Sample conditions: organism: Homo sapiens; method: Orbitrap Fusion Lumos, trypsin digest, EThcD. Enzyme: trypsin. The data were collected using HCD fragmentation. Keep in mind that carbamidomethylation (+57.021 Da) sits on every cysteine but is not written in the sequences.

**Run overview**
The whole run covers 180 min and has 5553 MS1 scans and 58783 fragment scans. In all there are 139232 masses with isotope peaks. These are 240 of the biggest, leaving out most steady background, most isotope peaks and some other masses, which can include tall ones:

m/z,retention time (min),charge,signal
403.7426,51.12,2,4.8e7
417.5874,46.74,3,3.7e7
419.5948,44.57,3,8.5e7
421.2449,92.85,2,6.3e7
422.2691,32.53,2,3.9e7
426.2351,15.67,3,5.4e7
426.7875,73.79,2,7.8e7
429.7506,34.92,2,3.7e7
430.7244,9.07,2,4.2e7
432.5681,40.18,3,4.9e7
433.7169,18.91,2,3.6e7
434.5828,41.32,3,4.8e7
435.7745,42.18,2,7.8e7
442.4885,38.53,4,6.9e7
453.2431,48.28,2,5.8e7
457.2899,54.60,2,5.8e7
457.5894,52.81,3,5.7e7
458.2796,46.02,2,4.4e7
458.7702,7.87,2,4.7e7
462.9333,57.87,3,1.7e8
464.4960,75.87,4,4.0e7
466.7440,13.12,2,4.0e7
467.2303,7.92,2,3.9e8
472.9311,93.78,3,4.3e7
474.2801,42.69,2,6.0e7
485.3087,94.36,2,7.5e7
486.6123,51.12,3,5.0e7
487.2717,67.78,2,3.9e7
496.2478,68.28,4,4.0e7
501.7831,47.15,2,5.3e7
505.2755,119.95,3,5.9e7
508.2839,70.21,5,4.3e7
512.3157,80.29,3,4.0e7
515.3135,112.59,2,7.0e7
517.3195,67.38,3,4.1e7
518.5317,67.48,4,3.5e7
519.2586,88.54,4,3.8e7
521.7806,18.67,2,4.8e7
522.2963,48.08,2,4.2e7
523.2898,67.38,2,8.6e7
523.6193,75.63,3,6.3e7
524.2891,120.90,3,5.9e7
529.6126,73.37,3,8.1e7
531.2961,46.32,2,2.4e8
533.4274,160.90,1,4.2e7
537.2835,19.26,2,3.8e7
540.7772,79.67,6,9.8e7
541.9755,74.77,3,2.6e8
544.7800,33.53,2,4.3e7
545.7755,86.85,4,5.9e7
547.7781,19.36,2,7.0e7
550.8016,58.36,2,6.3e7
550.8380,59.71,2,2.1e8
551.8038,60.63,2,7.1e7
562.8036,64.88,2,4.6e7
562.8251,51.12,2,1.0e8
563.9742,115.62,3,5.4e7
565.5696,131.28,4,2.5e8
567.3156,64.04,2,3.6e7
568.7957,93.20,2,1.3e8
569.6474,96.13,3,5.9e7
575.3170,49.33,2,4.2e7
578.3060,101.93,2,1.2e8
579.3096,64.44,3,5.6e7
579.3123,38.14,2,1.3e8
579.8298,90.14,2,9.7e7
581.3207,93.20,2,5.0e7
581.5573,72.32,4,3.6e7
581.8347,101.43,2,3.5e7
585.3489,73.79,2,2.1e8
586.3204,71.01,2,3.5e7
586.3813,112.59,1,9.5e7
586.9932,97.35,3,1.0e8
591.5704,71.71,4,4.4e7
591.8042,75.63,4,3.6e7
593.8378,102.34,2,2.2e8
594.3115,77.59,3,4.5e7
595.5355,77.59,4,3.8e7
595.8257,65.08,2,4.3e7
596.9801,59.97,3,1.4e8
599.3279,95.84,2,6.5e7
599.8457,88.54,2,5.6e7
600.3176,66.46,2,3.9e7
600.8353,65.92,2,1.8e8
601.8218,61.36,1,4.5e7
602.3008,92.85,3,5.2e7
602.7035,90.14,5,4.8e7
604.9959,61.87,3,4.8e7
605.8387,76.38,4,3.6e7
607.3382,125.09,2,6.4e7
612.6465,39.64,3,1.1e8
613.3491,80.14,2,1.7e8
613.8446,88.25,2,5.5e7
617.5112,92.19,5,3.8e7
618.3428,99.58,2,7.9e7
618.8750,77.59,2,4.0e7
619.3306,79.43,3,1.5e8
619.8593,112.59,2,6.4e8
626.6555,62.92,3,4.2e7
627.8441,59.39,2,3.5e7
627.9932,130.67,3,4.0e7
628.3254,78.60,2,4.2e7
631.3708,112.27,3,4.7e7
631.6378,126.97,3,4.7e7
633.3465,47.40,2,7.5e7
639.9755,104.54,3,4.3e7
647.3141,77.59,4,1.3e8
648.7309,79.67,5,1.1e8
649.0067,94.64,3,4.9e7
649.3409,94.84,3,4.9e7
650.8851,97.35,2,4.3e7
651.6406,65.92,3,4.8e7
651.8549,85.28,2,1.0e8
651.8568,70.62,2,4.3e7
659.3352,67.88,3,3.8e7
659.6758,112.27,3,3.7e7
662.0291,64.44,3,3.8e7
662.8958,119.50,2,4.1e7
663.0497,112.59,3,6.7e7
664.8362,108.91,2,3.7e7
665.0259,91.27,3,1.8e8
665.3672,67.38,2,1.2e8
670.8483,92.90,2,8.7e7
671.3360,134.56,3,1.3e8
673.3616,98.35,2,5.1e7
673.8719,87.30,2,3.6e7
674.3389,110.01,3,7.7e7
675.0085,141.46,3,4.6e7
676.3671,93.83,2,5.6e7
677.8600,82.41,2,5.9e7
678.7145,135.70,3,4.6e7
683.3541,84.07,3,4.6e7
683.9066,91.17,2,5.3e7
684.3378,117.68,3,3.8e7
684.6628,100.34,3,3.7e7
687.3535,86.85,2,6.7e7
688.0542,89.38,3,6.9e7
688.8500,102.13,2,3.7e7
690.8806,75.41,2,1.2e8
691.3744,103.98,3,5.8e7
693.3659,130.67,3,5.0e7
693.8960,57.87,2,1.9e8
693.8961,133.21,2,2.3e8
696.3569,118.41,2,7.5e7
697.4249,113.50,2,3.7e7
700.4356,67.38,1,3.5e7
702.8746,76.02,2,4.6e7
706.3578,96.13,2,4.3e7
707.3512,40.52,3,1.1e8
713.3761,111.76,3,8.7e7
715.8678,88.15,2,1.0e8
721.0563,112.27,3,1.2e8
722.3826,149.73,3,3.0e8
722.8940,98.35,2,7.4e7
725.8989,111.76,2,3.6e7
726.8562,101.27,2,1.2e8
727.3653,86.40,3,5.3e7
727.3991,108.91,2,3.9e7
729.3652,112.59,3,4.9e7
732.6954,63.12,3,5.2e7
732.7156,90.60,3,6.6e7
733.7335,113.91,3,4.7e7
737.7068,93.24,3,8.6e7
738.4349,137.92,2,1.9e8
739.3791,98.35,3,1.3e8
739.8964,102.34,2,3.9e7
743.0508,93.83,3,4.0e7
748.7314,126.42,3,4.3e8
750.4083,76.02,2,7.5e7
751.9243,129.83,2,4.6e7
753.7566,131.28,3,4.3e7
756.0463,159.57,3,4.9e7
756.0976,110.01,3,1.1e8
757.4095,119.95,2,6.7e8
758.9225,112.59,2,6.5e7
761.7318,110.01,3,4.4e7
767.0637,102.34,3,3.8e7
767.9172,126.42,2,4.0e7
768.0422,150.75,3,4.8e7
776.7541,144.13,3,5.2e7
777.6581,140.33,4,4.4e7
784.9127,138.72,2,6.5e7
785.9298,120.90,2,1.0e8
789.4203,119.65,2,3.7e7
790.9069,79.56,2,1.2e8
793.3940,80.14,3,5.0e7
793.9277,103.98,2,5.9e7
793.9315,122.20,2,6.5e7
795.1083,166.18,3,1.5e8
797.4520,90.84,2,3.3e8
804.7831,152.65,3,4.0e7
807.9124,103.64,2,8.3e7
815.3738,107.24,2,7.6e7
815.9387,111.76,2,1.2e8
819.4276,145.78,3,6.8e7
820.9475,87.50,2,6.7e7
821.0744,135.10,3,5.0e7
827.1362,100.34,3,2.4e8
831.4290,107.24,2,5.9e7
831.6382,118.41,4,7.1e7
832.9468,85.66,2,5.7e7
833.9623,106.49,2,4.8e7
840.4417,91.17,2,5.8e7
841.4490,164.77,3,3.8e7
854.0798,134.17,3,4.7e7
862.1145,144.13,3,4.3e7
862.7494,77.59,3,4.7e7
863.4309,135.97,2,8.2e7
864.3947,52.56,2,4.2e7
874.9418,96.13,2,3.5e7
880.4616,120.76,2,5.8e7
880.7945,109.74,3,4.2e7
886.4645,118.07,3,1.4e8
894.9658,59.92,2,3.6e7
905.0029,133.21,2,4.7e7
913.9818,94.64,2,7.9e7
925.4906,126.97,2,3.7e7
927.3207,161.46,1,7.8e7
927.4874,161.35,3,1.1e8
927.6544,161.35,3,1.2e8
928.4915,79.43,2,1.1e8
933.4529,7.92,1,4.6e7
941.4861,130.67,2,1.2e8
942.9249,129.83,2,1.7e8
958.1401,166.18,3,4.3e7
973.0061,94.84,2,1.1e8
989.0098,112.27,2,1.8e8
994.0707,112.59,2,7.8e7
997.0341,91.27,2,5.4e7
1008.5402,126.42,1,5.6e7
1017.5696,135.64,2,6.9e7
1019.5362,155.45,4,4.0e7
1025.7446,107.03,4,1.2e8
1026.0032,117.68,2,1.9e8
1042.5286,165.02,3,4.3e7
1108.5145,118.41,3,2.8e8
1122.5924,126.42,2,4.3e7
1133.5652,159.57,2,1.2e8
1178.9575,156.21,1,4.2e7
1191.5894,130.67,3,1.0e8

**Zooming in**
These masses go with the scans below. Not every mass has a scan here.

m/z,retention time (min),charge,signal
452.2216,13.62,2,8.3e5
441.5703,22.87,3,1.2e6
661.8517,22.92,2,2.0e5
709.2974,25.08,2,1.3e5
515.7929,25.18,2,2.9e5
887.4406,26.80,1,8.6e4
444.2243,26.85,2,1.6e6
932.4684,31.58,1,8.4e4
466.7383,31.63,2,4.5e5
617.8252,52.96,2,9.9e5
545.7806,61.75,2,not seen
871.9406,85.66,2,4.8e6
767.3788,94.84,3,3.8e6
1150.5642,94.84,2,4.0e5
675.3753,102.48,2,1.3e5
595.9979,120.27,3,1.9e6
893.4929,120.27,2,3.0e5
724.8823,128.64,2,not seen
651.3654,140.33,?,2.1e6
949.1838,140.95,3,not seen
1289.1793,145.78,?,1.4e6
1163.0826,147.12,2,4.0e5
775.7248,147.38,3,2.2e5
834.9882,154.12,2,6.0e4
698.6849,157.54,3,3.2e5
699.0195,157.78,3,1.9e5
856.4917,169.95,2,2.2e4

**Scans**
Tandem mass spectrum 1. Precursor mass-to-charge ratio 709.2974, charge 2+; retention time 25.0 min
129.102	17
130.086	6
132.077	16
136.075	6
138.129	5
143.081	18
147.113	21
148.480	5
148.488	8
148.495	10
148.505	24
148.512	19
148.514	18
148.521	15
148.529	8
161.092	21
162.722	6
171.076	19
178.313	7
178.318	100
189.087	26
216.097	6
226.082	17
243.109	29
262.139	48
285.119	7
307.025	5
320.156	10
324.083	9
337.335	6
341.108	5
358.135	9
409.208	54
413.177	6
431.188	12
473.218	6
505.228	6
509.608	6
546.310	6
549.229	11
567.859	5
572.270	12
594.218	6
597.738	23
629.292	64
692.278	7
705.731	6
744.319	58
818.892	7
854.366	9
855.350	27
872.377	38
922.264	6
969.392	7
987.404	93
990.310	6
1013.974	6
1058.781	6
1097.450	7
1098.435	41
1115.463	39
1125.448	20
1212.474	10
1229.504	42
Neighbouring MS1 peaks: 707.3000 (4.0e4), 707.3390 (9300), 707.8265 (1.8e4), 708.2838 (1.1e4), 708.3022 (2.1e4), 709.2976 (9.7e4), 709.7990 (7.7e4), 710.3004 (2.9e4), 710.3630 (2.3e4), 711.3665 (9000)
Match: STNQDQDGYFDK [0.99]
Explained peaks:
129.102	17 [y1-H2O+]
130.086	6 [y1-NH3+]
132.077	16 [none]
136.075	6 [Y immonium]
138.129	5 [none]
143.081	18 [none]
147.113	21 [y1+]
148.480	5 [none]
148.488	8 [none]
148.495	10 [none]
148.505	24 [none]
148.512	19 [none]
148.514	18 [none]
148.521	15 [none]
148.529	8 [none]
161.092	21 [a2+]
162.722	6 [none]
171.076	19 [b2-H2O+]
178.313	7 [none]
178.318	100 [none]
189.087	26 [b2+]
216.097	6 [int TN]
226.082	17 [none]
243.109	29 [int NQ]
262.139	48 [y2+]
285.119	7 [b3-H2O+]
307.025	5 [none]
320.156	10 [none]
324.083	9 [none]
337.335	6 [none]
341.108	5 [none]
358.135	9 [int NQD]
409.208	54 [y3+]
413.177	6 [b4-H2O+]
431.188	12 [b4+]
473.218	6 [none]
505.228	6 [none]
509.608	6 [none]
546.310	6 [none]
549.229	11 [y9-H2O++]
567.859	5 [none]
572.270	12 [y4+]
594.218	6 [none]
597.738	23 [none]
629.292	64 [y5+]
692.278	7 [none]
705.731	6 [none]
744.319	58 [y6+]
818.892	7 [none]
854.366	9 [y7-H2O+]
855.350	27 [y7-NH3+]
872.377	38 [y7+]
922.264	6 [none]
969.392	7 [y8-H2O+]
987.404	93 [y8+]
990.310	6 [none]
1013.974	6 [none]
1058.781	6 [none]
1097.450	7 [y9-H2O+]
1098.435	41 [y9-NH3+]
1115.463	39 [y9+]
1125.448	20 [none]
1212.474	10 [y10-NH3+]
1229.504	42 [y10+]

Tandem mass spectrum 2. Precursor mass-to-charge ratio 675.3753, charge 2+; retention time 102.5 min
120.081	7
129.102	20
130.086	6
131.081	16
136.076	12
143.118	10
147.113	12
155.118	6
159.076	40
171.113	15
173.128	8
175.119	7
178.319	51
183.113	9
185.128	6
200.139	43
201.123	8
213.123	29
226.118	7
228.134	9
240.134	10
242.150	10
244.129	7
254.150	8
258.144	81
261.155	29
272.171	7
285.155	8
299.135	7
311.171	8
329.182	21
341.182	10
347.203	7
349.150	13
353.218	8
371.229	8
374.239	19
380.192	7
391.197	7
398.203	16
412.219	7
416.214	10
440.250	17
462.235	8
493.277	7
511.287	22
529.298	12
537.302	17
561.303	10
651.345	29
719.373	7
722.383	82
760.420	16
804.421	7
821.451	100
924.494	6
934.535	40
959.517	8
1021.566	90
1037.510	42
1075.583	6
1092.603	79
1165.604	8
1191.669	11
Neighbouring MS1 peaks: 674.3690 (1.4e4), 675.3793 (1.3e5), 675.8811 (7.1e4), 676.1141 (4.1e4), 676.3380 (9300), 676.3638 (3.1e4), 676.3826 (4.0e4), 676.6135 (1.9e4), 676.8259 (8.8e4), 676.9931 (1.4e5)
Match: SAVASLVANYLNK [0.99]
Explained peaks:
120.081	7 [none]
129.102	20 [y1-H2O+]
130.086	6 [y1-NH3+]
131.081	16 [a2+]
136.076	12 [Y immonium]
143.118	10 [int AV-CO]
147.113	12 [y1+]
155.118	6 [none]
159.076	40 [b2+]
171.113	15 [int AV]
173.128	8 [int SL-CO]
175.119	7 [none]
178.319	51 [none]
183.113	9 [int SL-H2O]
185.128	6 [none]
200.139	43 [int LN-CO]
201.123	8 [int SL]
213.123	29 [none]
226.118	7 [none]
228.134	9 [int LN]
240.134	10 [b3-H2O+]
242.150	10 [int AVA]
244.129	7 [y2-NH3+]
254.150	8 [none]
258.144	81 [b3+]
261.155	29 [y2+]
272.171	7 [none]
285.155	8 [int VAN]
299.135	7 [none]
311.171	8 [b4-H2O+]
329.182	21 [b4+]
341.182	10 [none]
347.203	7 [none]
349.150	13 [int ANY]
353.218	8 [none]
371.229	8 [int VASL]
374.239	19 [y3+]
380.192	7 [none]
391.197	7 [int NYL]
398.203	16 [b5-H2O+]
412.219	7 [none]
416.214	10 [b5+]
440.250	17 [none]
462.235	8 [int ANYL]
493.277	7 [none]
511.287	22 [y9++]
529.298	12 [b6+]
537.302	17 [y4+]
561.303	10 [none]
651.345	29 [y5+]
719.373	7 [none]
722.383	82 [y6+]
760.420	16 [none]
804.421	7 [y7-NH3+]
821.451	100 [y7+]
924.494	6 [none]
934.535	40 [y8+]
959.517	8 [none]
1021.566	90 [y9+]
1037.510	42 [none]
1075.583	6 [y10-NH3+]
1092.603	79 [y10+]
1165.604	8 [none]
1191.669	11 [y11+]

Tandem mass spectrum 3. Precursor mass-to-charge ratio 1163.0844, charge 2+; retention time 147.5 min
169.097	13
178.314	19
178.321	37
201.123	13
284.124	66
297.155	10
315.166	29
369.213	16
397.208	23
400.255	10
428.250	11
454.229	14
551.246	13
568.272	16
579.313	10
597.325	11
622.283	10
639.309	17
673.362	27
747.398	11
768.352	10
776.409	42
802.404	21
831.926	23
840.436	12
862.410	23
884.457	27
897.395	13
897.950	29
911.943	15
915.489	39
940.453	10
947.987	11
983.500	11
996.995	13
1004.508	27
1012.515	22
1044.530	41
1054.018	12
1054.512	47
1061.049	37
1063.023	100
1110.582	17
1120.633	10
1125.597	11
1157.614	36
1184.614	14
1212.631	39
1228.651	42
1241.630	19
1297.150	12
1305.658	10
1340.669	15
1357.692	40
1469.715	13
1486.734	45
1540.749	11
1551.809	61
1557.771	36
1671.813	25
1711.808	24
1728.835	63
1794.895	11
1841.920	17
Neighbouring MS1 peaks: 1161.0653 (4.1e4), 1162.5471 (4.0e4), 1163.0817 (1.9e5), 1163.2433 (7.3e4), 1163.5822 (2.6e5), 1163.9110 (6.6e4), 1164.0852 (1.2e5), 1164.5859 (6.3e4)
Match: VTPADLGNAEEALELERDVGLN [0.99]
Explained peaks:
169.097	13 [int PA]
178.314	19 [none]
178.321	37 [none]
201.123	13 [b2+]
284.124	66 [int PAD]
297.155	10 [none]
315.166	29 [none]
369.213	16 [b4+]
397.208	23 [int PADL]
400.255	10 [none]
428.250	11 [none]
454.229	14 [int PADLG]
551.246	13 [none]
568.272	16 [int PADLGN]
579.313	10 [b6-H2O+]
597.325	11 [b6+]
622.283	10 [none]
639.309	17 [none]
673.362	27 [y6+]
747.398	11 [none]
768.352	10 [none]
776.409	42 [none]
802.404	21 [y7+]
831.926	23 [none]
840.436	12 [none]
862.410	23 [none]
884.457	27 [none]
897.395	13 [none]
897.950	29 [none]
911.943	15 [none]
915.489	39 [y8+]
940.453	10 [none]
947.987	11 [none]
983.500	11 [none]
996.995	13 [none]
1004.508	27 [none]
1012.515	22 [none]
1044.530	41 [y9+]
1054.018	12 [y20-H2O++]
1054.512	47 [y20-NH3++]
1061.049	37 [none]
1063.023	100 [y20++]
1110.582	17 [none]
1120.633	10 [none]
1125.597	11 [none]
1157.614	36 [y10+]
1184.614	14 [none]
1212.631	39 [none]
1228.651	42 [y11+]
1241.630	19 [none]
1297.150	12 [none]
1305.658	10 [none]
1340.669	15 [y12-NH3+]
1357.692	40 [y12+]
1469.715	13 [y13-NH3+]
1486.734	45 [y13+]
1540.749	11 [y14-NH3+]
1551.809	61 [none]
1557.771	36 [y14+]
1671.813	25 [y15+]
1711.808	24 [y16-NH3+]
1728.835	63 [y16+]
1794.895	11 [none]
1841.920	17 [y17+]

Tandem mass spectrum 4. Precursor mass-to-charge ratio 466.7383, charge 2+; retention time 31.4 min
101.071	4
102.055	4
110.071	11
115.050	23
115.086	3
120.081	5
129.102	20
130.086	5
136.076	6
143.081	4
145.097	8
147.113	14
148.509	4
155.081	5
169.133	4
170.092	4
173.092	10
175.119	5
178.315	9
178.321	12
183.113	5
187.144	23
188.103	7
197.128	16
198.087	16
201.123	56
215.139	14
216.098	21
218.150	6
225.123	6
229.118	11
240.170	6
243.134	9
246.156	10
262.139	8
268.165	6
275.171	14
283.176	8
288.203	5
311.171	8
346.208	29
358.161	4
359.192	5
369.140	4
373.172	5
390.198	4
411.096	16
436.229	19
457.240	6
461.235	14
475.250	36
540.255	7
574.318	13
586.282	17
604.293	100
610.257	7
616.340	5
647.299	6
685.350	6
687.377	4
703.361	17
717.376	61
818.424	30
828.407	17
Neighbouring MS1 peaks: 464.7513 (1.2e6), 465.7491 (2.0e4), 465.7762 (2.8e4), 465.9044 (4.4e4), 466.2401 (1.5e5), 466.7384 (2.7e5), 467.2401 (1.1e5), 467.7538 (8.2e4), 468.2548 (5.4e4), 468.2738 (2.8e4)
Match: [Carbamyl]-ATLEEAGAK [0.85]
Explained peaks:
101.071	4 [none]
102.055	4 [E immonium]
110.071	11 [none]
115.050	23 [b1+]
115.086	3 [none]
120.081	5 [none]
129.102	20 [y1-H2O+]
130.086	5 [y1-NH3+]
136.076	6 [none]
143.081	4 [none]
145.097	8 [none]
147.113	14 [y1+]
148.509	4 [none]
155.081	5 [none]
169.133	4 [none]
170.092	4 [none]
173.092	10 [none]
175.119	5 [none]
178.315	9 [none]
178.321	12 [none]
183.113	5 [none]
187.144	23 [int TL-CO]
188.103	7 [a2+]
197.128	16 [int TL-H2O]
198.087	16 [b2-H2O+]
201.123	56 [y2-NH3+]
215.139	14 [int TL]
216.098	21 [b2+]
218.150	6 [y2+]
225.123	6 [int LE-H2O]
229.118	11 [none]
240.170	6 [none]
243.134	9 [int LE]
246.156	10 [none]
262.139	8 [none]
268.165	6 [none]
275.171	14 [y3+]
283.176	8 [none]
288.203	5 [none]
311.171	8 [b3-H2O+]
346.208	29 [y4+]
358.161	4 [none]
359.192	5 [y7++]
369.140	4 [none]
373.172	5 [none]
390.198	4 [none]
411.096	16 [none]
436.229	19 [none]
457.240	6 [y5-H2O+]
461.235	14 [none]
475.250	36 [y5+]
540.255	7 [none]
574.318	13 [none]
586.282	17 [y6-H2O+]
604.293	100 [y6+]
610.257	7 [none]
616.340	5 [none]
647.299	6 [none]
685.350	6 [none]
687.377	4 [none]
703.361	17 [none]
717.376	61 [y7+]
818.424	30 [y8+]
828.407	17 [none]

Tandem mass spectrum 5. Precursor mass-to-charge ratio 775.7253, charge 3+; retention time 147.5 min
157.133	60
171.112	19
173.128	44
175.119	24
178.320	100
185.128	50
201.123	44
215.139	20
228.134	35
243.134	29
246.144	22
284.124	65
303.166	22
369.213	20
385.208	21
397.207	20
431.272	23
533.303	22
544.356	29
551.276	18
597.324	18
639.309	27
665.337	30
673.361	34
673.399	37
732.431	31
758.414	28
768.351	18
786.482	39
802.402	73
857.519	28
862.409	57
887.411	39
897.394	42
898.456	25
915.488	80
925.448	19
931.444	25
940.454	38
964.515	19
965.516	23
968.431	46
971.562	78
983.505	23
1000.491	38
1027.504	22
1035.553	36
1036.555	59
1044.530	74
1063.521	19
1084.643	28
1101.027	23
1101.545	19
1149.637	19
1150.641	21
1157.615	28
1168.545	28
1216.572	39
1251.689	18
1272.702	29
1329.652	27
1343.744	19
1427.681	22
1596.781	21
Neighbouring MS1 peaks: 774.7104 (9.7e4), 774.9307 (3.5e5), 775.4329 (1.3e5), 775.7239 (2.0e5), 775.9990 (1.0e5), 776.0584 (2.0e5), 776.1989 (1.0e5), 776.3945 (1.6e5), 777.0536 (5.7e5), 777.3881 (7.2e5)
The same neutral mass as scan 3, at another charge and at about the same time. Recurring here: that scan's b2+, b4+, b6+, y6+, y7+, y8+, y9+ and y10+.
Match: VTPADLGNAEEALELERDVGLN [0.90]
Explained peaks:
157.133	60 [none]
171.112	19 [none]
173.128	44 [a2+]
175.119	24 [none]
178.320	100 [none]
185.128	50 [none]
201.123	44 [b2+]
215.139	20 [none]
228.134	35 [y2-H2O+]
243.134	29 [none]
246.144	22 [y2+]
284.124	65 [int PAD]
303.166	22 [y3+]
369.213	20 [b4+]
385.208	21 [y4-NH3+]
397.207	20 [int PADL]
431.272	23 [none]
533.303	22 [none]
544.356	29 [none]
551.276	18 [none]
597.324	18 [b6+]
639.309	27 [none]
665.337	30 [none]
673.361	34 [y6+]
673.399	37 [none]
732.431	31 [none]
758.414	28 [none]
768.351	18 [none]
786.482	39 [none]
802.402	73 [y7+]
857.519	28 [none]
862.409	57 [none]
887.411	39 [none]
897.394	42 [none]
898.456	25 [y8-NH3+]
915.488	80 [y8+]
925.448	19 [none]
931.444	25 [none]
940.454	38 [none]
964.515	19 [none]
965.516	23 [none]
968.431	46 [none]
971.562	78 [none]
983.505	23 [none]
1000.491	38 [none]
1027.504	22 [y9-NH3+]
1035.553	36 [none]
1036.555	59 [none]
1044.530	74 [y9+]
1063.521	19 [none]
1084.643	28 [none]
1101.027	23 [none]
1101.545	19 [none]
1149.637	19 [none]
1150.641	21 [none]
1157.615	28 [y10+]
1168.545	28 [b12+]
1216.572	39 [none]
1251.689	18 [none]
1272.702	29 [none]
1329.652	27 [none]
1343.744	19 [none]
1427.681	22 [none]
1596.781	21 [none]

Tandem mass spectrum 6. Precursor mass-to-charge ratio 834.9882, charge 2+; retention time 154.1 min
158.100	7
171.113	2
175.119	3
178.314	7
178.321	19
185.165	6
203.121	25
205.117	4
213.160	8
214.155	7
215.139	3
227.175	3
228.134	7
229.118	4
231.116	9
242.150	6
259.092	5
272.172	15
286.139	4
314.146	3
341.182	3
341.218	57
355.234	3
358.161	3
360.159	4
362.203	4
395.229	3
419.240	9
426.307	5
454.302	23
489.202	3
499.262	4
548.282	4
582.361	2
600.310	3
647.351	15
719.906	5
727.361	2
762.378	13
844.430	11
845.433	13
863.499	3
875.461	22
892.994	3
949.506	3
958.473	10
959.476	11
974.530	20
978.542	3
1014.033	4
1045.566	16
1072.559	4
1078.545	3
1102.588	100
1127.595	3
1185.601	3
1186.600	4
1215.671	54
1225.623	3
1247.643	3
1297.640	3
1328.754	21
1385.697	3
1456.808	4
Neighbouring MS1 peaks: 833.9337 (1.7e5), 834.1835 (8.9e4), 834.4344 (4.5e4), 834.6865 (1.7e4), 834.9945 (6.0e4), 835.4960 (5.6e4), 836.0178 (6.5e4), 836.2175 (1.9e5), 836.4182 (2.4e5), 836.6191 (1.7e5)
Match: IVQIIGAVIDVEFPR [0.99]
Explained peaks:
158.100	7 [none]
171.113	2 [int IG]
175.119	3 [y1+]
178.314	7 [none]
178.321	19 [none]
185.165	6 [a2+]
203.121	25 [none]
205.117	4 [none]
213.160	8 [b2+]
214.155	7 [int QI-CO]
215.139	3 [none]
227.175	3 [int II]
228.134	7 [int VQ]
229.118	4 [int ID]
231.116	9 [none]
242.150	6 [int QI]
259.092	5 [none]
272.172	15 [y2+]
286.139	4 [none]
314.146	3 [none]
341.182	3 [none]
341.218	57 [b3+]
355.234	3 [int QII]
358.161	3 [none]
360.159	4 [none]
362.203	4 [none]
395.229	3 [none]
419.240	9 [y3+]
426.307	5 [a4+]
454.302	23 [b4+]
489.202	3 [none]
499.262	4 [none]
548.282	4 [y4+]
582.361	2 [none]
600.310	3 [none]
647.351	15 [y5+]
719.906	5 [y13-H2O++]
727.361	2 [none]
762.378	13 [y6+]
844.430	11 [none]
845.433	13 [none]
863.499	3 [none]
875.461	22 [y7+]
892.994	3 [none]
949.506	3 [none]
958.473	10 [none]
959.476	11 [none]
974.530	20 [y8+]
978.542	3 [none]
1014.033	4 [none]
1045.566	16 [y9+]
1072.559	4 [none]
1078.545	3 [none]
1102.588	100 [y10+]
1127.595	3 [none]
1185.601	3 [none]
1186.600	4 [none]
1215.671	54 [y11+]
1225.623	3 [none]
1247.643	3 [none]
1297.640	3 [none]
1328.754	21 [y12+]
1385.697	3 [none]
1456.808	4 [y13+]
Likely also present: MVEELGLDLITHINPDGVAQNINPFTHGSAK, 4+, precursor 833.43. Ions: b2+ 231.12, b3+ 360.16, y4+ 362.20, b4+ 489.20, y5+ 499.26, y6+ 600.31, y8+ 844.43, y9+ 958.47, y11+ 1185.60

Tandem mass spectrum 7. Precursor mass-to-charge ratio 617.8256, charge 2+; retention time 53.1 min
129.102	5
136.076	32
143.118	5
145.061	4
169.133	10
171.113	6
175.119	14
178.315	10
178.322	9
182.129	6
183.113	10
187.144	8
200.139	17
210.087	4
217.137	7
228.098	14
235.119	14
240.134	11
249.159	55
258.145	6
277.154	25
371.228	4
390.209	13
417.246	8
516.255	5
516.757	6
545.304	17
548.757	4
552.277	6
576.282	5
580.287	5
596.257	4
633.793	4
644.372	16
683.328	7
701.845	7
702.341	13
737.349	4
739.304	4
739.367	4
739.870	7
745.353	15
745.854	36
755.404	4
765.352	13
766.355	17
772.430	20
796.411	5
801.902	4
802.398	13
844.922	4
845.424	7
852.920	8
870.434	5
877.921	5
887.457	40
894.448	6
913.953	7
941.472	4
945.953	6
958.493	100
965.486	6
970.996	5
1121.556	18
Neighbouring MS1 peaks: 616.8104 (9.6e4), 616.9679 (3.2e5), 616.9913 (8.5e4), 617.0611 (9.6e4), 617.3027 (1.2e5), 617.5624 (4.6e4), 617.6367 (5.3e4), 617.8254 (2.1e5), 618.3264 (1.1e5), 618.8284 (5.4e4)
Match: LYADQVQLER [0.99]
Explained peaks:
129.102	5 [none]
136.076	32 [Y immonium]
143.118	5 [none]
145.061	4 [none]
169.133	10 [none]
171.113	6 [none]
175.119	14 [y1+]
178.315	10 [none]
178.322	9 [none]
182.129	6 [none]
183.113	10 [none]
187.144	8 [none]
200.139	17 [none]
210.087	4 [none]
217.137	7 [none]
228.098	14 [none]
235.119	14 [none]
240.134	11 [none]
249.159	55 [a2+]
258.145	6 [none]
277.154	25 [b2+]
371.228	4 [none]
390.209	13 [none]
417.246	8 [y3+]
516.255	5 [none]
516.757	6 [none]
545.304	17 [y4+]
548.757	4 [none]
552.277	6 [y9-H2O++]
576.282	5 [none]
580.287	5 [none]
596.257	4 [none]
633.793	4 [none]
644.372	16 [y5+]
683.328	7 [none]
701.845	7 [none]
702.341	13 [none]
737.349	4 [none]
739.304	4 [none]
739.367	4 [none]
739.870	7 [none]
745.353	15 [none]
745.854	36 [none]
755.404	4 [y6-NH3+]
765.352	13 [none]
766.355	17 [none]
772.430	20 [y6+]
796.411	5 [none]
801.902	4 [none]
802.398	13 [none]
844.922	4 [none]
845.424	7 [none]
852.920	8 [none]
870.434	5 [y7-NH3+]
877.921	5 [none]
887.457	40 [y7+]
894.448	6 [none]
913.953	7 [none]
941.472	4 [y8-NH3+]
945.953	6 [none]
958.493	100 [y8+]
965.486	6 [none]
970.996	5 [none]
1121.556	18 [y9+]

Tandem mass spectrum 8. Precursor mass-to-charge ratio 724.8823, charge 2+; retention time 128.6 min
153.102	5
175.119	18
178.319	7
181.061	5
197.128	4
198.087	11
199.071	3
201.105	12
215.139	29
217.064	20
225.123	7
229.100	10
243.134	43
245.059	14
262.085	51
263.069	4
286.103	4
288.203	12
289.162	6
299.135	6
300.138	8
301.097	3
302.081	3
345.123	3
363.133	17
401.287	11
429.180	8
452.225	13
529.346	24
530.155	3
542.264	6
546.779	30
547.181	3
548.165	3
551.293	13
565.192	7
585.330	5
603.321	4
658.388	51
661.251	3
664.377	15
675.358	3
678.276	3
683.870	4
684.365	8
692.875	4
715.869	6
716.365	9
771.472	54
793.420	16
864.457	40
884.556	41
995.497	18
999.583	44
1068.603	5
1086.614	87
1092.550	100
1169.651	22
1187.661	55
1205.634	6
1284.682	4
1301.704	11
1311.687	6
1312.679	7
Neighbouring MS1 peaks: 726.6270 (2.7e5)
Match: no reliable match
Several fragments fit a peptide of similar m/z: M[Oxidation]NTSDLLEQLLR, 2+, precursor 724.88. Ions: y1+ 175.12, b2+ 262.09, y2+ 288.20, b3+ 363.13, y3+ 401.29, y4+ 529.35, b5+ 565.19, y5+ 658.39, b6+ 678.28, y6+ 771.47, y7+ 884.56, y8+ 999.58, y9+ 1086.61, y10+ 1187.66, y11+ 1301.70

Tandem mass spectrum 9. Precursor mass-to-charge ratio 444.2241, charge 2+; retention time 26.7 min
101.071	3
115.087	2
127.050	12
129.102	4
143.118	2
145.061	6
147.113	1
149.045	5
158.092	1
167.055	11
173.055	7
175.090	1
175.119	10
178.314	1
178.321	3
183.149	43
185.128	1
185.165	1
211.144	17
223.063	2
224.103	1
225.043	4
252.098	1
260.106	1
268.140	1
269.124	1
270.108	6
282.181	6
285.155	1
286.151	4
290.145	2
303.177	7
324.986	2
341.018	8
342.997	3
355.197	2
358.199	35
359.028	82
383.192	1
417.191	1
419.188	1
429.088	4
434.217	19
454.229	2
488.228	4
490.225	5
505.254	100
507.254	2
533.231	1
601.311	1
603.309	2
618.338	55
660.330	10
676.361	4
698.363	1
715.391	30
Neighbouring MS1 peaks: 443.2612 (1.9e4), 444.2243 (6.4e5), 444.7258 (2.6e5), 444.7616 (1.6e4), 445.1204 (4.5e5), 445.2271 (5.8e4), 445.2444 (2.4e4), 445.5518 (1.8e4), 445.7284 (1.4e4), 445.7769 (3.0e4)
Match: GDPLAMQR [0.99]
Explained peaks:
101.071	3 [Q immonium]
115.087	2 [none]
127.050	12 [none]
129.102	4 [none]
143.118	2 [none]
145.061	6 [a2+]
147.113	1 [none]
149.045	5 [none]
158.092	1 [y1-NH3+]
167.055	11 [none]
173.055	7 [b2+]
175.090	1 [none]
175.119	10 [y1+]
178.314	1 [none]
178.321	3 [none]
183.149	43 [int PL-CO]
185.128	1 [int LA]
185.165	1 [none]
211.144	17 [int PL]
223.063	2 [none]
224.103	1 [none]
225.043	4 [none]
252.098	1 [b3-H2O+]
260.106	1 [int MQ]
268.140	1 [none]
269.124	1 [none]
270.108	6 [b3+]
282.181	6 [int PLA]
285.155	1 [none]
286.151	4 [y2-NH3+]
290.145	2 [none]
303.177	7 [y2+]
324.986	2 [none]
341.018	8 [none]
342.997	3 [none]
355.197	2 [a4+]
358.199	35 [y6++]
359.028	82 [none]
383.192	1 [b4+]
417.191	1 [y3-NH3+]
419.188	1 [none]
429.088	4 [none]
434.217	19 [y3+]
454.229	2 [b5+]
488.228	4 [y4-NH3+]
490.225	5 [none]
505.254	100 [y4+]
507.254	2 [none]
533.231	1 [none]
601.311	1 [y5-NH3+]
603.309	2 [none]
618.338	55 [y5+]
660.330	10 [none]
676.361	4 [none]
698.363	1 [y6-NH3+]
715.391	30 [y6+]
Likely also present: GGLGLAEDR, 2+, precursor 444.23. Ions: b4+ 285.16, y2+ 290.15, y3+ 419.19, y4+ 490.23, y5+ 603.31, y6+ 660.33

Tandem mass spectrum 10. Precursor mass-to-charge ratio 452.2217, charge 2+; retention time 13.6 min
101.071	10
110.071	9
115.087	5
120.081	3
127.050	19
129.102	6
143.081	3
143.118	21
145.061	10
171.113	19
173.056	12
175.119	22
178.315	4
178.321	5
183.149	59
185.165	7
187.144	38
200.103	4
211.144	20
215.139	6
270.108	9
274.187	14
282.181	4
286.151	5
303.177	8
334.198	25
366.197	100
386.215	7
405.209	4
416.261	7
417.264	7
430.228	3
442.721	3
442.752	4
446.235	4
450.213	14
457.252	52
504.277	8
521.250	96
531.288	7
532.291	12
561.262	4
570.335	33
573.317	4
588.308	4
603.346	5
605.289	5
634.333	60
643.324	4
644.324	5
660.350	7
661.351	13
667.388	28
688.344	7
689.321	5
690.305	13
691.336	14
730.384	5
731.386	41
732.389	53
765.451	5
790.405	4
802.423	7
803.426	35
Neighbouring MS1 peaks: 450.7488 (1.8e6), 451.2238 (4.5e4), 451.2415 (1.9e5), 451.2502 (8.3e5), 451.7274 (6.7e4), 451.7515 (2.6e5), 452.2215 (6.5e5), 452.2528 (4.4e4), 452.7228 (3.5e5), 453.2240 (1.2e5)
Relative to scan 9, this peptide measures about 16.00 Da heavier. The peaks in common include scan 9's b2+, b3+, y1+ and y2+. Moved by the same mass, divided by the ion's charge: that scan's y3+ to 450.21, y4+ to 521.25, y5+ to 634.33, y6+ to 731.39, y6++ to 366.20.
Match: GDPLAM[Oxidation]QR [0.99]
Explained peaks:
101.071	10 [Q immonium]
110.071	9 [none]
115.087	5 [none]
120.081	3 [none]
127.050	19 [none]
129.102	6 [none]
143.081	3 [none]
143.118	21 [none]
145.061	10 [a2+]
171.113	19 [none]
173.056	12 [b2+]
175.119	22 [y1+]
178.315	4 [none]
178.321	5 [none]
183.149	59 [none]
185.165	7 [none]
187.144	38 [none]
200.103	4 [none]
211.144	20 [none]
215.139	6 [none]
270.108	9 [b3+]
274.187	14 [none]
282.181	4 [int PLA]
286.151	5 [y2-NH3+]
303.177	8 [y2+]
334.198	25 [y6-CH4SO++]
366.197	100 [y6++]
386.215	7 [y3-CH4SO+]
405.209	4 [none]
416.261	7 [none]
417.264	7 [none]
430.228	3 [none]
442.721	3 [none]
442.752	4 [none]
446.235	4 [none]
450.213	14 [y3+]
457.252	52 [y4-CH4SO+]
504.277	8 [none]
521.250	96 [y4+]
531.288	7 [none]
532.291	12 [none]
561.262	4 [none]
570.335	33 [y5-CH4SO+]
573.317	4 [none]
588.308	4 [none]
603.346	5 [none]
605.289	5 [none]
634.333	60 [y5+]
643.324	4 [none]
644.324	5 [none]
660.350	7 [none]
661.351	13 [none]
667.388	28 [y6-CH4SO+]
688.344	7 [none]
689.321	5 [none]
690.305	13 [none]
691.336	14 [none]
730.384	5 [none]
731.386	41 [y6+]
732.389	53 [none]
765.451	5 [none]
790.405	4 [none]
802.423	7 [none]
803.426	35 [none]

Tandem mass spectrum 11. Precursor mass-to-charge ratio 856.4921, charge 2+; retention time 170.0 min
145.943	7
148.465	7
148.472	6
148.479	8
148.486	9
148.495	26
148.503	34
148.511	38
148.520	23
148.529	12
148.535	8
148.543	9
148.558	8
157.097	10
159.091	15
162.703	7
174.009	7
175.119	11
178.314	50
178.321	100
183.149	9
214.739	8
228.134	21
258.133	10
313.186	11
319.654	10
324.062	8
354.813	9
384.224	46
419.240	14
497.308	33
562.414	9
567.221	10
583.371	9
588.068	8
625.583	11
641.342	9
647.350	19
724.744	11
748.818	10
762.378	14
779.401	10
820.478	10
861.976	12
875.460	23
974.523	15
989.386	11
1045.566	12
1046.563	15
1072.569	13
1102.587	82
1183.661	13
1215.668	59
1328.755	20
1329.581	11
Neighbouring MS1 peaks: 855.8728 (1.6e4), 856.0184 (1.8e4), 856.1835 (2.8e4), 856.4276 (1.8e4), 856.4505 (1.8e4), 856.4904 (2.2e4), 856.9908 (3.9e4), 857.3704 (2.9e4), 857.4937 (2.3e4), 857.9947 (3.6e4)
Against scan 6, this peptide measures about 43.01 Da heavier. The peaks in common include scan 6's y5+, y6+, y7+, y8+, y9+, y10+, y11+ and y12+. Moved by the same mass: scan 6's b3+ to 384.22, b4+ to 497.31.
Match: [Carbamyl]-IVQIIGAVIDVEFPR [0.85]
Explained peaks:
145.943	7 [none]
148.465	7 [none]
148.472	6 [none]
148.479	8 [none]
148.486	9 [none]
148.495	26 [none]
148.503	34 [none]
148.511	38 [none]
148.520	23 [none]
148.529	12 [none]
148.535	8 [none]
148.543	9 [none]
148.558	8 [none]
157.097	10 [b1+]
159.091	15 [none]
162.703	7 [none]
174.009	7 [none]
175.119	11 [y1+]
178.314	50 [none]
178.321	100 [none]
183.149	9 [none]
214.739	8 [none]
228.134	21 [int GAV]
258.133	10 [none]
313.186	11 [none]
319.654	10 [none]
324.062	8 [none]
354.813	9 [none]
384.224	46 [b3+]
419.240	14 [y3+]
497.308	33 [b4+]
562.414	9 [none]
567.221	10 [none]
583.371	9 [none]
588.068	8 [none]
625.583	11 [none]
641.342	9 [none]
647.350	19 [y5+]
724.744	11 [none]
748.818	10 [none]
762.378	14 [y6+]
779.401	10 [none]
820.478	10 [none]
861.976	12 [none]
875.460	23 [y7+]
974.523	15 [y8+]
989.386	11 [none]
1045.566	12 [y9+]
1046.563	15 [y9+ M+1]
1072.569	13 [none]
1102.587	82 [y10+]
1183.661	13 [none]
1215.668	59 [y11+]
1328.755	20 [y12+]
1329.581	11 [none]

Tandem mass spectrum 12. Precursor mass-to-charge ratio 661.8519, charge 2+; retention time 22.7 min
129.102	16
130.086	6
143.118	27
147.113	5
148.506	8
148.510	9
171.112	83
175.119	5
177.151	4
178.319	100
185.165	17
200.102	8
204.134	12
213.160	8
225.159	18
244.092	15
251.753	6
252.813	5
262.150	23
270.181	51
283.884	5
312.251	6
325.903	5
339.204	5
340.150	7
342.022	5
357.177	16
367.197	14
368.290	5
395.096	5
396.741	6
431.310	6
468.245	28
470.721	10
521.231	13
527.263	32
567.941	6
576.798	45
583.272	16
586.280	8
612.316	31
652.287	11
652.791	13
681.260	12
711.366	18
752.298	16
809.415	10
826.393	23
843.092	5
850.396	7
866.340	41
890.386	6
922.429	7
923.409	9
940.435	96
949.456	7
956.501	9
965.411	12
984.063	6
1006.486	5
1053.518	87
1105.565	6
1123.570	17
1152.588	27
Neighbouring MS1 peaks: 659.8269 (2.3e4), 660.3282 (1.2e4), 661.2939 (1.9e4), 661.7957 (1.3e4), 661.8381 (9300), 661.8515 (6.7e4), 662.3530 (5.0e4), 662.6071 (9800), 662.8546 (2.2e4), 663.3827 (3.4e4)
Match: VAVINDKDTYGK [0.99]
Explained peaks:
129.102	16 [y1-H2O+]
130.086	6 [y1-NH3+]
143.118	27 [a2+]
147.113	5 [y1+]
148.506	8 [none]
148.510	9 [none]
171.112	83 [b2+]
175.119	5 [none]
177.151	4 [none]
178.319	100 [none]
185.165	17 [int VI-CO]
200.102	8 [none]
204.134	12 [y2+]
213.160	8 [int VI]
225.159	18 [none]
244.092	15 [none]
251.753	6 [none]
252.813	5 [none]
262.150	23 [none]
270.181	51 [b3+]
283.884	5 [none]
312.251	6 [none]
325.903	5 [none]
339.204	5 [none]
340.150	7 [none]
342.022	5 [none]
357.177	16 [none]
367.197	14 [y3+]
368.290	5 [none]
395.096	5 [none]
396.741	6 [none]
431.310	6 [none]
468.245	28 [y4+]
470.721	10 [y8++]
521.231	13 [none]
527.263	32 [y9++]
567.941	6 [none]
576.798	45 [y10++]
583.272	16 [y5+]
586.280	8 [none]
612.316	31 [y11++]
652.287	11 [none]
652.791	13 [none]
681.260	12 [none]
711.366	18 [y6+]
752.298	16 [none]
809.415	10 [none]
826.393	23 [y7+]
843.092	5 [none]
850.396	7 [none]
866.340	41 [none]
890.386	6 [none]
922.429	7 [y8-H2O+]
923.409	9 [y8-NH3+]
940.435	96 [y8+]
949.456	7 [none]
956.501	9 [b9+]
965.411	12 [none]
984.063	6 [none]
1006.486	5 [none]
1053.518	87 [y9+]
1105.565	6 [none]
1123.570	17 [none]
1152.588	27 [y10+]

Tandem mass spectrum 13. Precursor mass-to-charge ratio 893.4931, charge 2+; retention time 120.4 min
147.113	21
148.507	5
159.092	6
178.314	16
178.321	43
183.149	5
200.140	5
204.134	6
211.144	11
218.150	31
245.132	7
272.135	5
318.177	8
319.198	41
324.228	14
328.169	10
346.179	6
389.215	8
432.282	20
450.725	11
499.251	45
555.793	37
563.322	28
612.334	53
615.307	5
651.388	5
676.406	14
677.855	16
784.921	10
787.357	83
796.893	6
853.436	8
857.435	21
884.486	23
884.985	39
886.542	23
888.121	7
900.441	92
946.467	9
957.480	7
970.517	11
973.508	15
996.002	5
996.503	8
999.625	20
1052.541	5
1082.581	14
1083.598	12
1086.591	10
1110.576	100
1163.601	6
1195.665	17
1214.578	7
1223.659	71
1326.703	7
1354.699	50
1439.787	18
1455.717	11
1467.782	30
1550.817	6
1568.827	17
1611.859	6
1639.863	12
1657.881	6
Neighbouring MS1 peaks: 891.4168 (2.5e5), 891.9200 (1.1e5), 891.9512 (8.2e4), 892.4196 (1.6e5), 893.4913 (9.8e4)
Match: RDELTGDIPIIMLTAK [0.99]
Explained peaks:
147.113	21 [y1+]
148.507	5 [none]
159.092	6 [none]
178.314	16 [none]
178.321	43 [none]
183.149	5 [int IP-CO]
200.140	5 [y2-H2O+]
204.134	6 [none]
211.144	11 [int IP]
218.150	31 [y2+]
245.132	7 [int IM]
272.135	5 [b2+]
318.177	8 [none]
319.198	41 [y3+]
324.228	14 [int IPI]
328.169	10 [int MLT-H2O]
346.179	6 [int MLT]
389.215	8 [none]
432.282	20 [y4+]
450.725	11 [b8++]
499.251	45 [b9++]
555.793	37 [b10++]
563.322	28 [y5+]
612.334	53 [b11++]
615.307	5 [b5+]
651.388	5 [none]
676.406	14 [y6+]
677.855	16 [b12++]
784.921	10 [b14++]
787.357	83 [b7+]
796.893	6 [none]
853.436	8 [none]
857.435	21 [none]
884.486	23 [p-H2O++]
884.985	39 [p-NH3++]
886.542	23 [y8+]
888.121	7 [none]
900.441	92 [b8+]
946.467	9 [none]
957.480	7 [none]
970.517	11 [none]
973.508	15 [none]
996.002	5 [none]
996.503	8 [none]
999.625	20 [y9+]
1052.541	5 [none]
1082.581	14 [a10+]
1083.598	12 [none]
1086.591	10 [none]
1110.576	100 [b10+]
1163.601	6 [none]
1195.665	17 [a11+]
1214.578	7 [none]
1223.659	71 [b11+]
1326.703	7 [a12+]
1354.699	50 [b12+]
1439.787	18 [a13+]
1455.717	11 [none]
1467.782	30 [b13+]
1550.817	6 [b14-H2O+]
1568.827	17 [b14+]
1611.859	6 [y15-H2O+]
1639.863	12 [b15+]
1657.881	6 [none]

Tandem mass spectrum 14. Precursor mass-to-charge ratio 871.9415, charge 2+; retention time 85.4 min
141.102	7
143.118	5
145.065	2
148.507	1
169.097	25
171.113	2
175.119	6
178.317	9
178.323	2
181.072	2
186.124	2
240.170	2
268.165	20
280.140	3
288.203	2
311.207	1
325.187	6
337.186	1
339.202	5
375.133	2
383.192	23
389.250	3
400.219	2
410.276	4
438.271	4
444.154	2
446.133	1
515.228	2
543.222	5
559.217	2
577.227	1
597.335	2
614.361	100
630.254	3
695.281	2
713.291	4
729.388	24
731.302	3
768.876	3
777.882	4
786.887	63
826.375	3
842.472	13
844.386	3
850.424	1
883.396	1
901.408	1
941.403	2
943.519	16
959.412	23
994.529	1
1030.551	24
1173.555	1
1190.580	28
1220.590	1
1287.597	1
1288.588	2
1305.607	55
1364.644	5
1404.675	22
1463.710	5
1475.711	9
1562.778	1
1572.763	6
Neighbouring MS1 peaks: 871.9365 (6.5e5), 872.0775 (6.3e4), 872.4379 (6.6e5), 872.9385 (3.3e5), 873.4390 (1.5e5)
Match: unassigned

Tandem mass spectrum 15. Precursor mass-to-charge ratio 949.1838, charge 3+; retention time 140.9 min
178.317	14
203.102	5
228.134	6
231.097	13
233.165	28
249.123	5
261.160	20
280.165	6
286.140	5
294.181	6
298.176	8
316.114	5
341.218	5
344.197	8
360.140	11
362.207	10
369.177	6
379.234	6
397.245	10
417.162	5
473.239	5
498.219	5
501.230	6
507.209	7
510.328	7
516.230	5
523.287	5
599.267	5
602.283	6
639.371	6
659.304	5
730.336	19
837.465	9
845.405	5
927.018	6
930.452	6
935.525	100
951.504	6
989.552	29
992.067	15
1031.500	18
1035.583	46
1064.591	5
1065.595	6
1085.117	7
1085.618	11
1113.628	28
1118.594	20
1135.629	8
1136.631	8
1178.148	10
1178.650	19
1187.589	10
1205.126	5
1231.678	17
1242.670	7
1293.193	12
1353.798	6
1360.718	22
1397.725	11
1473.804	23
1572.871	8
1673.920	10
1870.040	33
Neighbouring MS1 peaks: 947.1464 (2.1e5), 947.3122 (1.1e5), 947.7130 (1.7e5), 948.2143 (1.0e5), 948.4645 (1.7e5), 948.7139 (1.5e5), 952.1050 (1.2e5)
Match: IFTEEGVSIPVTVIEIEPNRVTQFK [0.99]
Explained peaks:
178.317	14 [none]
203.102	5 [int TE-CO]
228.134	6 [none]
231.097	13 [int TE]
233.165	28 [a2+]
249.123	5 [int FT]
261.160	20 [b2+]
280.165	6 [int SIP-H2O]
286.140	5 [int EGV]
294.181	6 [y2+]
298.176	8 [int SIP]
316.114	5 [int EEG]
341.218	5 [none]
344.197	8 [b3-H2O+]
360.140	11 [int TEE]
362.207	10 [b3+]
369.177	6 [none]
379.234	6 [none]
397.245	10 [int VSIP]
417.162	5 [int TEEG]
473.239	5 [b4-H2O+]
498.219	5 [none]
501.230	6 [none]
507.209	7 [int FTEE]
510.328	7 [int PVTVI]
516.230	5 [none]
523.287	5 [y4+]
599.267	5 [none]
602.283	6 [b5-H2O+]
639.371	6 [int PVTVIE]
659.304	5 [b6-H2O+]
730.336	19 [none]
837.465	9 [y14++]
845.405	5 [b8-H2O+]
927.018	6 [y16-NH3++]
930.452	6 [none]
935.525	100 [y16++]
951.504	6 [none]
989.552	29 [y8+]
992.067	15 [y17++]
1031.500	18 [none]
1035.583	46 [y18++]
1064.591	5 [none]
1065.595	6 [none]
1085.117	7 [y19++]
1085.618	11 [y19++ M+1]
1113.628	28 [y20++]
1118.594	20 [y9+]
1135.629	8 [none]
1136.631	8 [none]
1178.148	10 [y21++]
1178.650	19 [y21++ M+1]
1187.589	10 [none]
1205.126	5 [none]
1231.678	17 [y10+]
1242.670	7 [y22++]
1293.193	12 [y23++]
1353.798	6 [none]
1360.718	22 [y11+]
1397.725	11 [none]
1473.804	23 [y12+]
1572.871	8 [y13+]
1673.920	10 [y14+]
1870.040	33 [y16+]

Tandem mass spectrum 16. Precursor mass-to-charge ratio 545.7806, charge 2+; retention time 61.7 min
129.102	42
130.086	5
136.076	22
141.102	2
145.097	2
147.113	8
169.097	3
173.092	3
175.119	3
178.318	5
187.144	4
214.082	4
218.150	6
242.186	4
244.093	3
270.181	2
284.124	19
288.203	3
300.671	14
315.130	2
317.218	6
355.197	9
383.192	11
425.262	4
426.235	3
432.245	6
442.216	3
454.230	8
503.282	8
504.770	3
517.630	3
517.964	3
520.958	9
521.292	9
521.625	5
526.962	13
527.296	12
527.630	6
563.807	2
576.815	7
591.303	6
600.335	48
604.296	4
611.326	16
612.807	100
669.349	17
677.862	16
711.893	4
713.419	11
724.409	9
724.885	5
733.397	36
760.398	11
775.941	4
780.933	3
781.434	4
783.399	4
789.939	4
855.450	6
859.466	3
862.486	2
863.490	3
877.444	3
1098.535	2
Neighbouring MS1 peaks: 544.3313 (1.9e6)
Match: no confident match

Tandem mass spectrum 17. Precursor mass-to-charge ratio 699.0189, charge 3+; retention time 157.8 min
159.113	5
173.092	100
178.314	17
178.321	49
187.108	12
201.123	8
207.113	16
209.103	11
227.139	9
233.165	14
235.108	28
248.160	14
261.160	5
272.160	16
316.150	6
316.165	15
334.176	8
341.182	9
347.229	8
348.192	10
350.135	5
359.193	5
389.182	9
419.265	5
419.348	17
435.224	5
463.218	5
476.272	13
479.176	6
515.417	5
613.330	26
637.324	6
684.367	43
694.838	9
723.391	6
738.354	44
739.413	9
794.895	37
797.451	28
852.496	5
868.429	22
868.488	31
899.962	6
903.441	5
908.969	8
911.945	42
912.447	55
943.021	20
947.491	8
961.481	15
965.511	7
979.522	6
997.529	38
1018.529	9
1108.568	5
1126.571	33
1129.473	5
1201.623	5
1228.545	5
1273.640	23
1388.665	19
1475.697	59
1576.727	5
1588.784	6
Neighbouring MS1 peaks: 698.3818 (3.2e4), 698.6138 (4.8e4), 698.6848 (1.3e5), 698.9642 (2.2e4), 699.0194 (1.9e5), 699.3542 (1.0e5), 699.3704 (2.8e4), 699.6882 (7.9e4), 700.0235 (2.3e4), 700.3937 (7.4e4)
Match: TAVSFISDFEEAIAHEVTK with an M+1 precursor [0.99]
Explained peaks:
159.113	5 [int VS-CO]
173.092	100 [b2+]
178.314	17 [none]
178.321	49 [none]
187.108	12 [int VS]
201.123	8 [int IS]
207.113	16 [int SF-CO]
209.103	11 [int AH]
227.139	9 [none]
233.165	14 [int FI-CO]
235.108	28 [int SF]
248.160	14 [y2+]
261.160	5 [int FI]
272.160	16 [b3+]
316.150	6 [int ISD]
316.165	15 [none]
334.176	8 [y6-NH3++]
341.182	9 [b4-H2O+]
347.229	8 [y3+]
348.192	10 [int SFI]
350.135	5 [int SDF]
359.193	5 [b4+]
389.182	9 [none]
419.265	5 [none]
419.348	17 [none]
435.224	5 [int SFIS]
463.218	5 [int FISD]
476.272	13 [y4+]
479.176	6 [int SDFE]
515.417	5 [none]
613.330	26 [y5+]
637.324	6 [y11++]
684.367	43 [y6+]
694.838	9 [y12++]
723.391	6 [none]
738.354	44 [y13++]
739.413	9 [none]
794.895	37 [y14++]
797.451	28 [y7+]
852.496	5 [none]
868.429	22 [y15++]
868.488	31 [y8+]
899.962	6 [none]
903.441	5 [y16-NH3++]
908.969	8 [none]
911.945	42 [y16++]
912.447	55 [y16++ M+1]
943.021	20 [none]
947.491	8 [none]
961.481	15 [y17++]
965.511	7 [none]
979.522	6 [y9-H2O+]
997.529	38 [y9+]
1018.529	9 [none]
1108.568	5 [y10-H2O+]
1126.571	33 [y10+]
1129.473	5 [none]
1201.623	5 [none]
1228.545	5 [none]
1273.640	23 [y11+]
1388.665	19 [y12+]
1475.697	59 [y13+]
1576.727	5 [none]
1588.784	6 [y14+]

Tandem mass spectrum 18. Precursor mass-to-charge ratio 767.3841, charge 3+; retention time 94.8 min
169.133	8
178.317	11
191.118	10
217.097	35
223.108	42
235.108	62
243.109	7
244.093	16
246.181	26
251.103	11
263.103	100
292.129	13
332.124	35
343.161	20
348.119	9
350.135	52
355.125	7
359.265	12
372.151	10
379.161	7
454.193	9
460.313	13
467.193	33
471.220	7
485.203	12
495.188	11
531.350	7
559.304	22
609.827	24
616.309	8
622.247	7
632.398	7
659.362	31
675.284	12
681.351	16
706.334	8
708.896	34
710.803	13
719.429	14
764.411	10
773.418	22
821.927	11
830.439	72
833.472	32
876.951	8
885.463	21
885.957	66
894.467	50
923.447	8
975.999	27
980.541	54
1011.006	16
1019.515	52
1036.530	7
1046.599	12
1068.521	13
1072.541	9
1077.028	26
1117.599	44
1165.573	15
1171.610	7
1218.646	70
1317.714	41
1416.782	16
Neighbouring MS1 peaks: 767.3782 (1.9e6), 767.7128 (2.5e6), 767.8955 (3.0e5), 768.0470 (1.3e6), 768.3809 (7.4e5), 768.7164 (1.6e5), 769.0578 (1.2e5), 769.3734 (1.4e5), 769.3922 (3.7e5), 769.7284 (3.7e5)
Match: FDSYQNEVVTHFNSTATLVK [0.90]
Explained peaks:
169.133	8 [none]
178.317	11 [none]
191.118	10 [none]
217.097	35 [none]
223.108	42 [int SY-CO]
235.108	62 [a2+]
243.109	7 [int QN]
244.093	16 [int NE]
246.181	26 [y2+]
251.103	11 [int SY]
263.103	100 [b2+]
292.129	13 [int YQ]
332.124	35 [b3-H2O+]
343.161	20 [int NEV]
348.119	9 [none]
350.135	52 [b3+]
355.125	7 [none]
359.265	12 [y3+]
372.151	10 [int QNE]
379.161	7 [int SYQ]
454.193	9 [none]
460.313	13 [y4+]
467.193	33 [none]
471.220	7 [int QNEV]
485.203	12 [none]
495.188	11 [b4-H2O+]
531.350	7 [y5+]
559.304	22 [y10++]
609.827	24 [y11++]
616.309	8 [none]
622.247	7 [none]
632.398	7 [y6+]
659.362	31 [y12++]
675.284	12 [none]
681.351	16 [none]
706.334	8 [none]
708.896	34 [y13++]
710.803	13 [none]
719.429	14 [y7+]
764.411	10 [y14-H2O++]
773.418	22 [y14++]
821.927	11 [y15-NH3++]
830.439	72 [y15++]
833.472	32 [y8+]
876.951	8 [none]
885.463	21 [y16-H2O++]
885.957	66 [y16-NH3++]
894.467	50 [y16++]
923.447	8 [none]
975.999	27 [y17++]
980.541	54 [y9+]
1011.006	16 [y18-NH3++]
1019.515	52 [y18++]
1036.530	7 [none]
1046.599	12 [none]
1068.521	13 [none]
1072.541	9 [none]
1077.028	26 [y19++]
1117.599	44 [y10+]
1165.573	15 [none]
1171.610	7 [none]
1218.646	70 [y11+]
1317.714	41 [y12+]
1416.782	16 [y13+]

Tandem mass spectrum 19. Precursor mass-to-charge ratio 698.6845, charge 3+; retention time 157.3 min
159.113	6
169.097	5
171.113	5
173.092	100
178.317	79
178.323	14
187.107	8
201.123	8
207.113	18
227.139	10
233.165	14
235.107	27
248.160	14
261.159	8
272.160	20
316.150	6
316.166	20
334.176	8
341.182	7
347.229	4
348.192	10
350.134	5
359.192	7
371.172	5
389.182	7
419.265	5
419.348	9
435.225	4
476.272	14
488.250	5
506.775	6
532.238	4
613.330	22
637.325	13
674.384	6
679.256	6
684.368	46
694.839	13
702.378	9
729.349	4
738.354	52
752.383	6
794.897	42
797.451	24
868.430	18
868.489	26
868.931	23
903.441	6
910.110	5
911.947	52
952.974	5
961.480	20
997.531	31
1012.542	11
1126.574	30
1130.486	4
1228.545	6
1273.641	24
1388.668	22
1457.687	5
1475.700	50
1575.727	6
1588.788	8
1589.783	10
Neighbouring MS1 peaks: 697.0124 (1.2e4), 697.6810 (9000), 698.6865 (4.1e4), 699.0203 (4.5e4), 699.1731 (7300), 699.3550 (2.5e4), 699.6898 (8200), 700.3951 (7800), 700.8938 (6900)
Match: TAVSFISDFEEAIAHEVTK [0.99]
Explained peaks:
159.113	6 [int VS-CO]
169.097	5 [int VS-H2O]
171.113	5 [int AV]
173.092	100 [b2+]
178.317	79 [none]
178.323	14 [none]
187.107	8 [int VS]
201.123	8 [int IS]
207.113	18 [int SF-CO]
227.139	10 [none]
233.165	14 [int FI-CO]
235.107	27 [int SF]
248.160	14 [y2+]
261.159	8 [int FI]
272.160	20 [b3+]
316.150	6 [int ISD]
316.166	20 [none]
334.176	8 [y6-NH3++]
341.182	7 [b4-H2O+]
347.229	4 [y3+]
348.192	10 [int SFI]
350.134	5 [int SDF]
359.192	7 [b4+]
371.172	5 [none]
389.182	7 [none]
419.265	5 [none]
419.348	9 [none]
435.225	4 [int SFIS]
476.272	14 [y4+]
488.250	5 [b5-H2O+]
506.775	6 [none]
532.238	4 [none]
613.330	22 [y5+]
637.325	13 [y11++]
674.384	6 [none]
679.256	6 [none]
684.368	46 [y6+]
694.839	13 [y12++]
702.378	9 [none]
729.349	4 [y13-H2O++]
738.354	52 [y13++]
752.383	6 [none]
794.897	42 [y14++]
797.451	24 [y7+]
868.430	18 [y15++]
868.489	26 [y8+]
868.931	23 [y15++ M+1]
903.441	6 [y16-NH3++]
910.110	5 [none]
911.947	52 [y16++]
952.974	5 [y17-NH3++]
961.480	20 [y17++]
997.531	31 [y9+]
1012.542	11 [none]
1126.574	30 [y10+]
1130.486	4 [none]
1228.545	6 [none]
1273.641	24 [y11+]
1388.668	22 [y12+]
1457.687	5 [y13-H2O+]
1475.700	50 [y13+]
1575.727	6 [none]
1588.788	8 [y14+]
1589.783	10 [y14+ M+1]

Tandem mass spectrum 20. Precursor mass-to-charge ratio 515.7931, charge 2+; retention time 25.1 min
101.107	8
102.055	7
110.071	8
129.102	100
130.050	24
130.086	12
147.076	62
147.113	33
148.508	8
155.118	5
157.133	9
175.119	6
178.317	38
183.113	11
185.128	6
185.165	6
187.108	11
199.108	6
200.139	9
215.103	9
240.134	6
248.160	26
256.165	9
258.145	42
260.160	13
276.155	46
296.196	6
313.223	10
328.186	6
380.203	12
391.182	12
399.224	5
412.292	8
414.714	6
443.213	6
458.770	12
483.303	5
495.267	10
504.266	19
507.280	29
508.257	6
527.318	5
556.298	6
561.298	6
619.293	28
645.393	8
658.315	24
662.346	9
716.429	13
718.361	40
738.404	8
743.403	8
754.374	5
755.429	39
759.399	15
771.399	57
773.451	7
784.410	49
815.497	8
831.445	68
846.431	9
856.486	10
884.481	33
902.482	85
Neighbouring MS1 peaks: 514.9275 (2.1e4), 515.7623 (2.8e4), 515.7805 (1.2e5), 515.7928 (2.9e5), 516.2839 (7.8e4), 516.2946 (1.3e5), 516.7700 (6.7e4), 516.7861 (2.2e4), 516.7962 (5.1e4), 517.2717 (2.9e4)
Match: KALVDLDQ[Deamidated]K [0.99]
Explained peaks:
101.107	8 [a1+]
102.055	7 [none]
110.071	8 [none]
129.102	100 [y1-H2O+]
130.050	24 [none]
130.086	12 [y1-NH3+]
147.076	62 [none]
147.113	33 [y1+]
148.508	8 [none]
155.118	5 [none]
157.133	9 [int AL-CO]
175.119	6 [none]
178.317	38 [none]
183.113	11 [b2-NH3+]
185.128	6 [int AL]
185.165	6 [none]
187.108	11 [int VD-CO]
199.108	6 [none]
200.139	9 [b2+]
215.103	9 [int VD]
240.134	6 [none]
248.160	26 [none]
256.165	9 [none]
258.145	42 [y2-H2O+]
260.160	13 [none]
276.155	46 [y2+]
296.196	6 [b3-NH3+]
313.223	10 [b3+]
328.186	6 [int LVD]
380.203	12 [none]
391.182	12 [y3+]
399.224	5 [int ALVD]
412.292	8 [b4+]
414.714	6 [none]
443.213	6 [int VDLD]
458.770	12 [none]
483.303	5 [none]
495.267	10 [none]
504.266	19 [y4+]
507.280	29 [p-NH3++]
508.257	6 [none]
527.318	5 [b5+]
556.298	6 [none]
561.298	6 [none]
619.293	28 [y5+]
645.393	8 [none]
658.315	24 [none]
662.346	9 [none]
716.429	13 [none]
718.361	40 [y6+]
738.404	8 [b7-NH3+]
743.403	8 [none]
754.374	5 [none]
755.429	39 [b7+]
759.399	15 [none]
771.399	57 [none]
773.451	7 [none]
784.410	49 [none]
815.497	8 [none]
831.445	68 [y7+]
846.431	9 [none]
856.486	10 [none]
884.481	33 [none]
902.482	85 [y8+]

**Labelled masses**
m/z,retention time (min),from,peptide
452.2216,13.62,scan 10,GDPLAM[Oxidation]QR
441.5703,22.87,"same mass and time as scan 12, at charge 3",VAVINDKDTYGK
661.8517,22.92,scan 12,VAVINDKDTYGK
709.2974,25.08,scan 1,STNQDQDGYFDK
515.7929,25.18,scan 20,KALVDLDQ[Deamidated]K
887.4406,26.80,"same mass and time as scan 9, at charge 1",GDPLAMQR
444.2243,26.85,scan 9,GDPLAMQR
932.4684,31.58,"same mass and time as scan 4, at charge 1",[Carbamyl]-ATLEEAGAK
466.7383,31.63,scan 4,[Carbamyl]-ATLEEAGAK
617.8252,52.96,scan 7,LYADQVQLER
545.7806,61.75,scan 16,not assigned
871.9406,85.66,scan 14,not assigned
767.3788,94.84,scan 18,FDSYQNEVVTHFNSTATLVK
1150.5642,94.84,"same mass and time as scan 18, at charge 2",FDSYQNEVVTHFNSTATLVK
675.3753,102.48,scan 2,SAVASLVANYLNK
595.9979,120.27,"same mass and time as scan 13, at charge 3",RDELTGDIPIIMLTAK
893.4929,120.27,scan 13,RDELTGDIPIIMLTAK
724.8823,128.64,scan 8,not assigned
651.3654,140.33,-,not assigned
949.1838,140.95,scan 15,IFTEEGVSIPVTVIEIEPNRVTQFK
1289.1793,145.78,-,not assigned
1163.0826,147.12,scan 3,VTPADLGNAEEALELERDVGLN
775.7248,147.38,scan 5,VTPADLGNAEEALELERDVGLN
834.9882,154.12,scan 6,IVQIIGAVIDVEFPR
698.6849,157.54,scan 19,TAVSFISDFEEAIAHEVTK
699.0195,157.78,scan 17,TAVSFISDFEEAIAHEVTK with an M+1 precursor
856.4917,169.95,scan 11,[Carbamyl]-IVQIIGAVIDVEFPR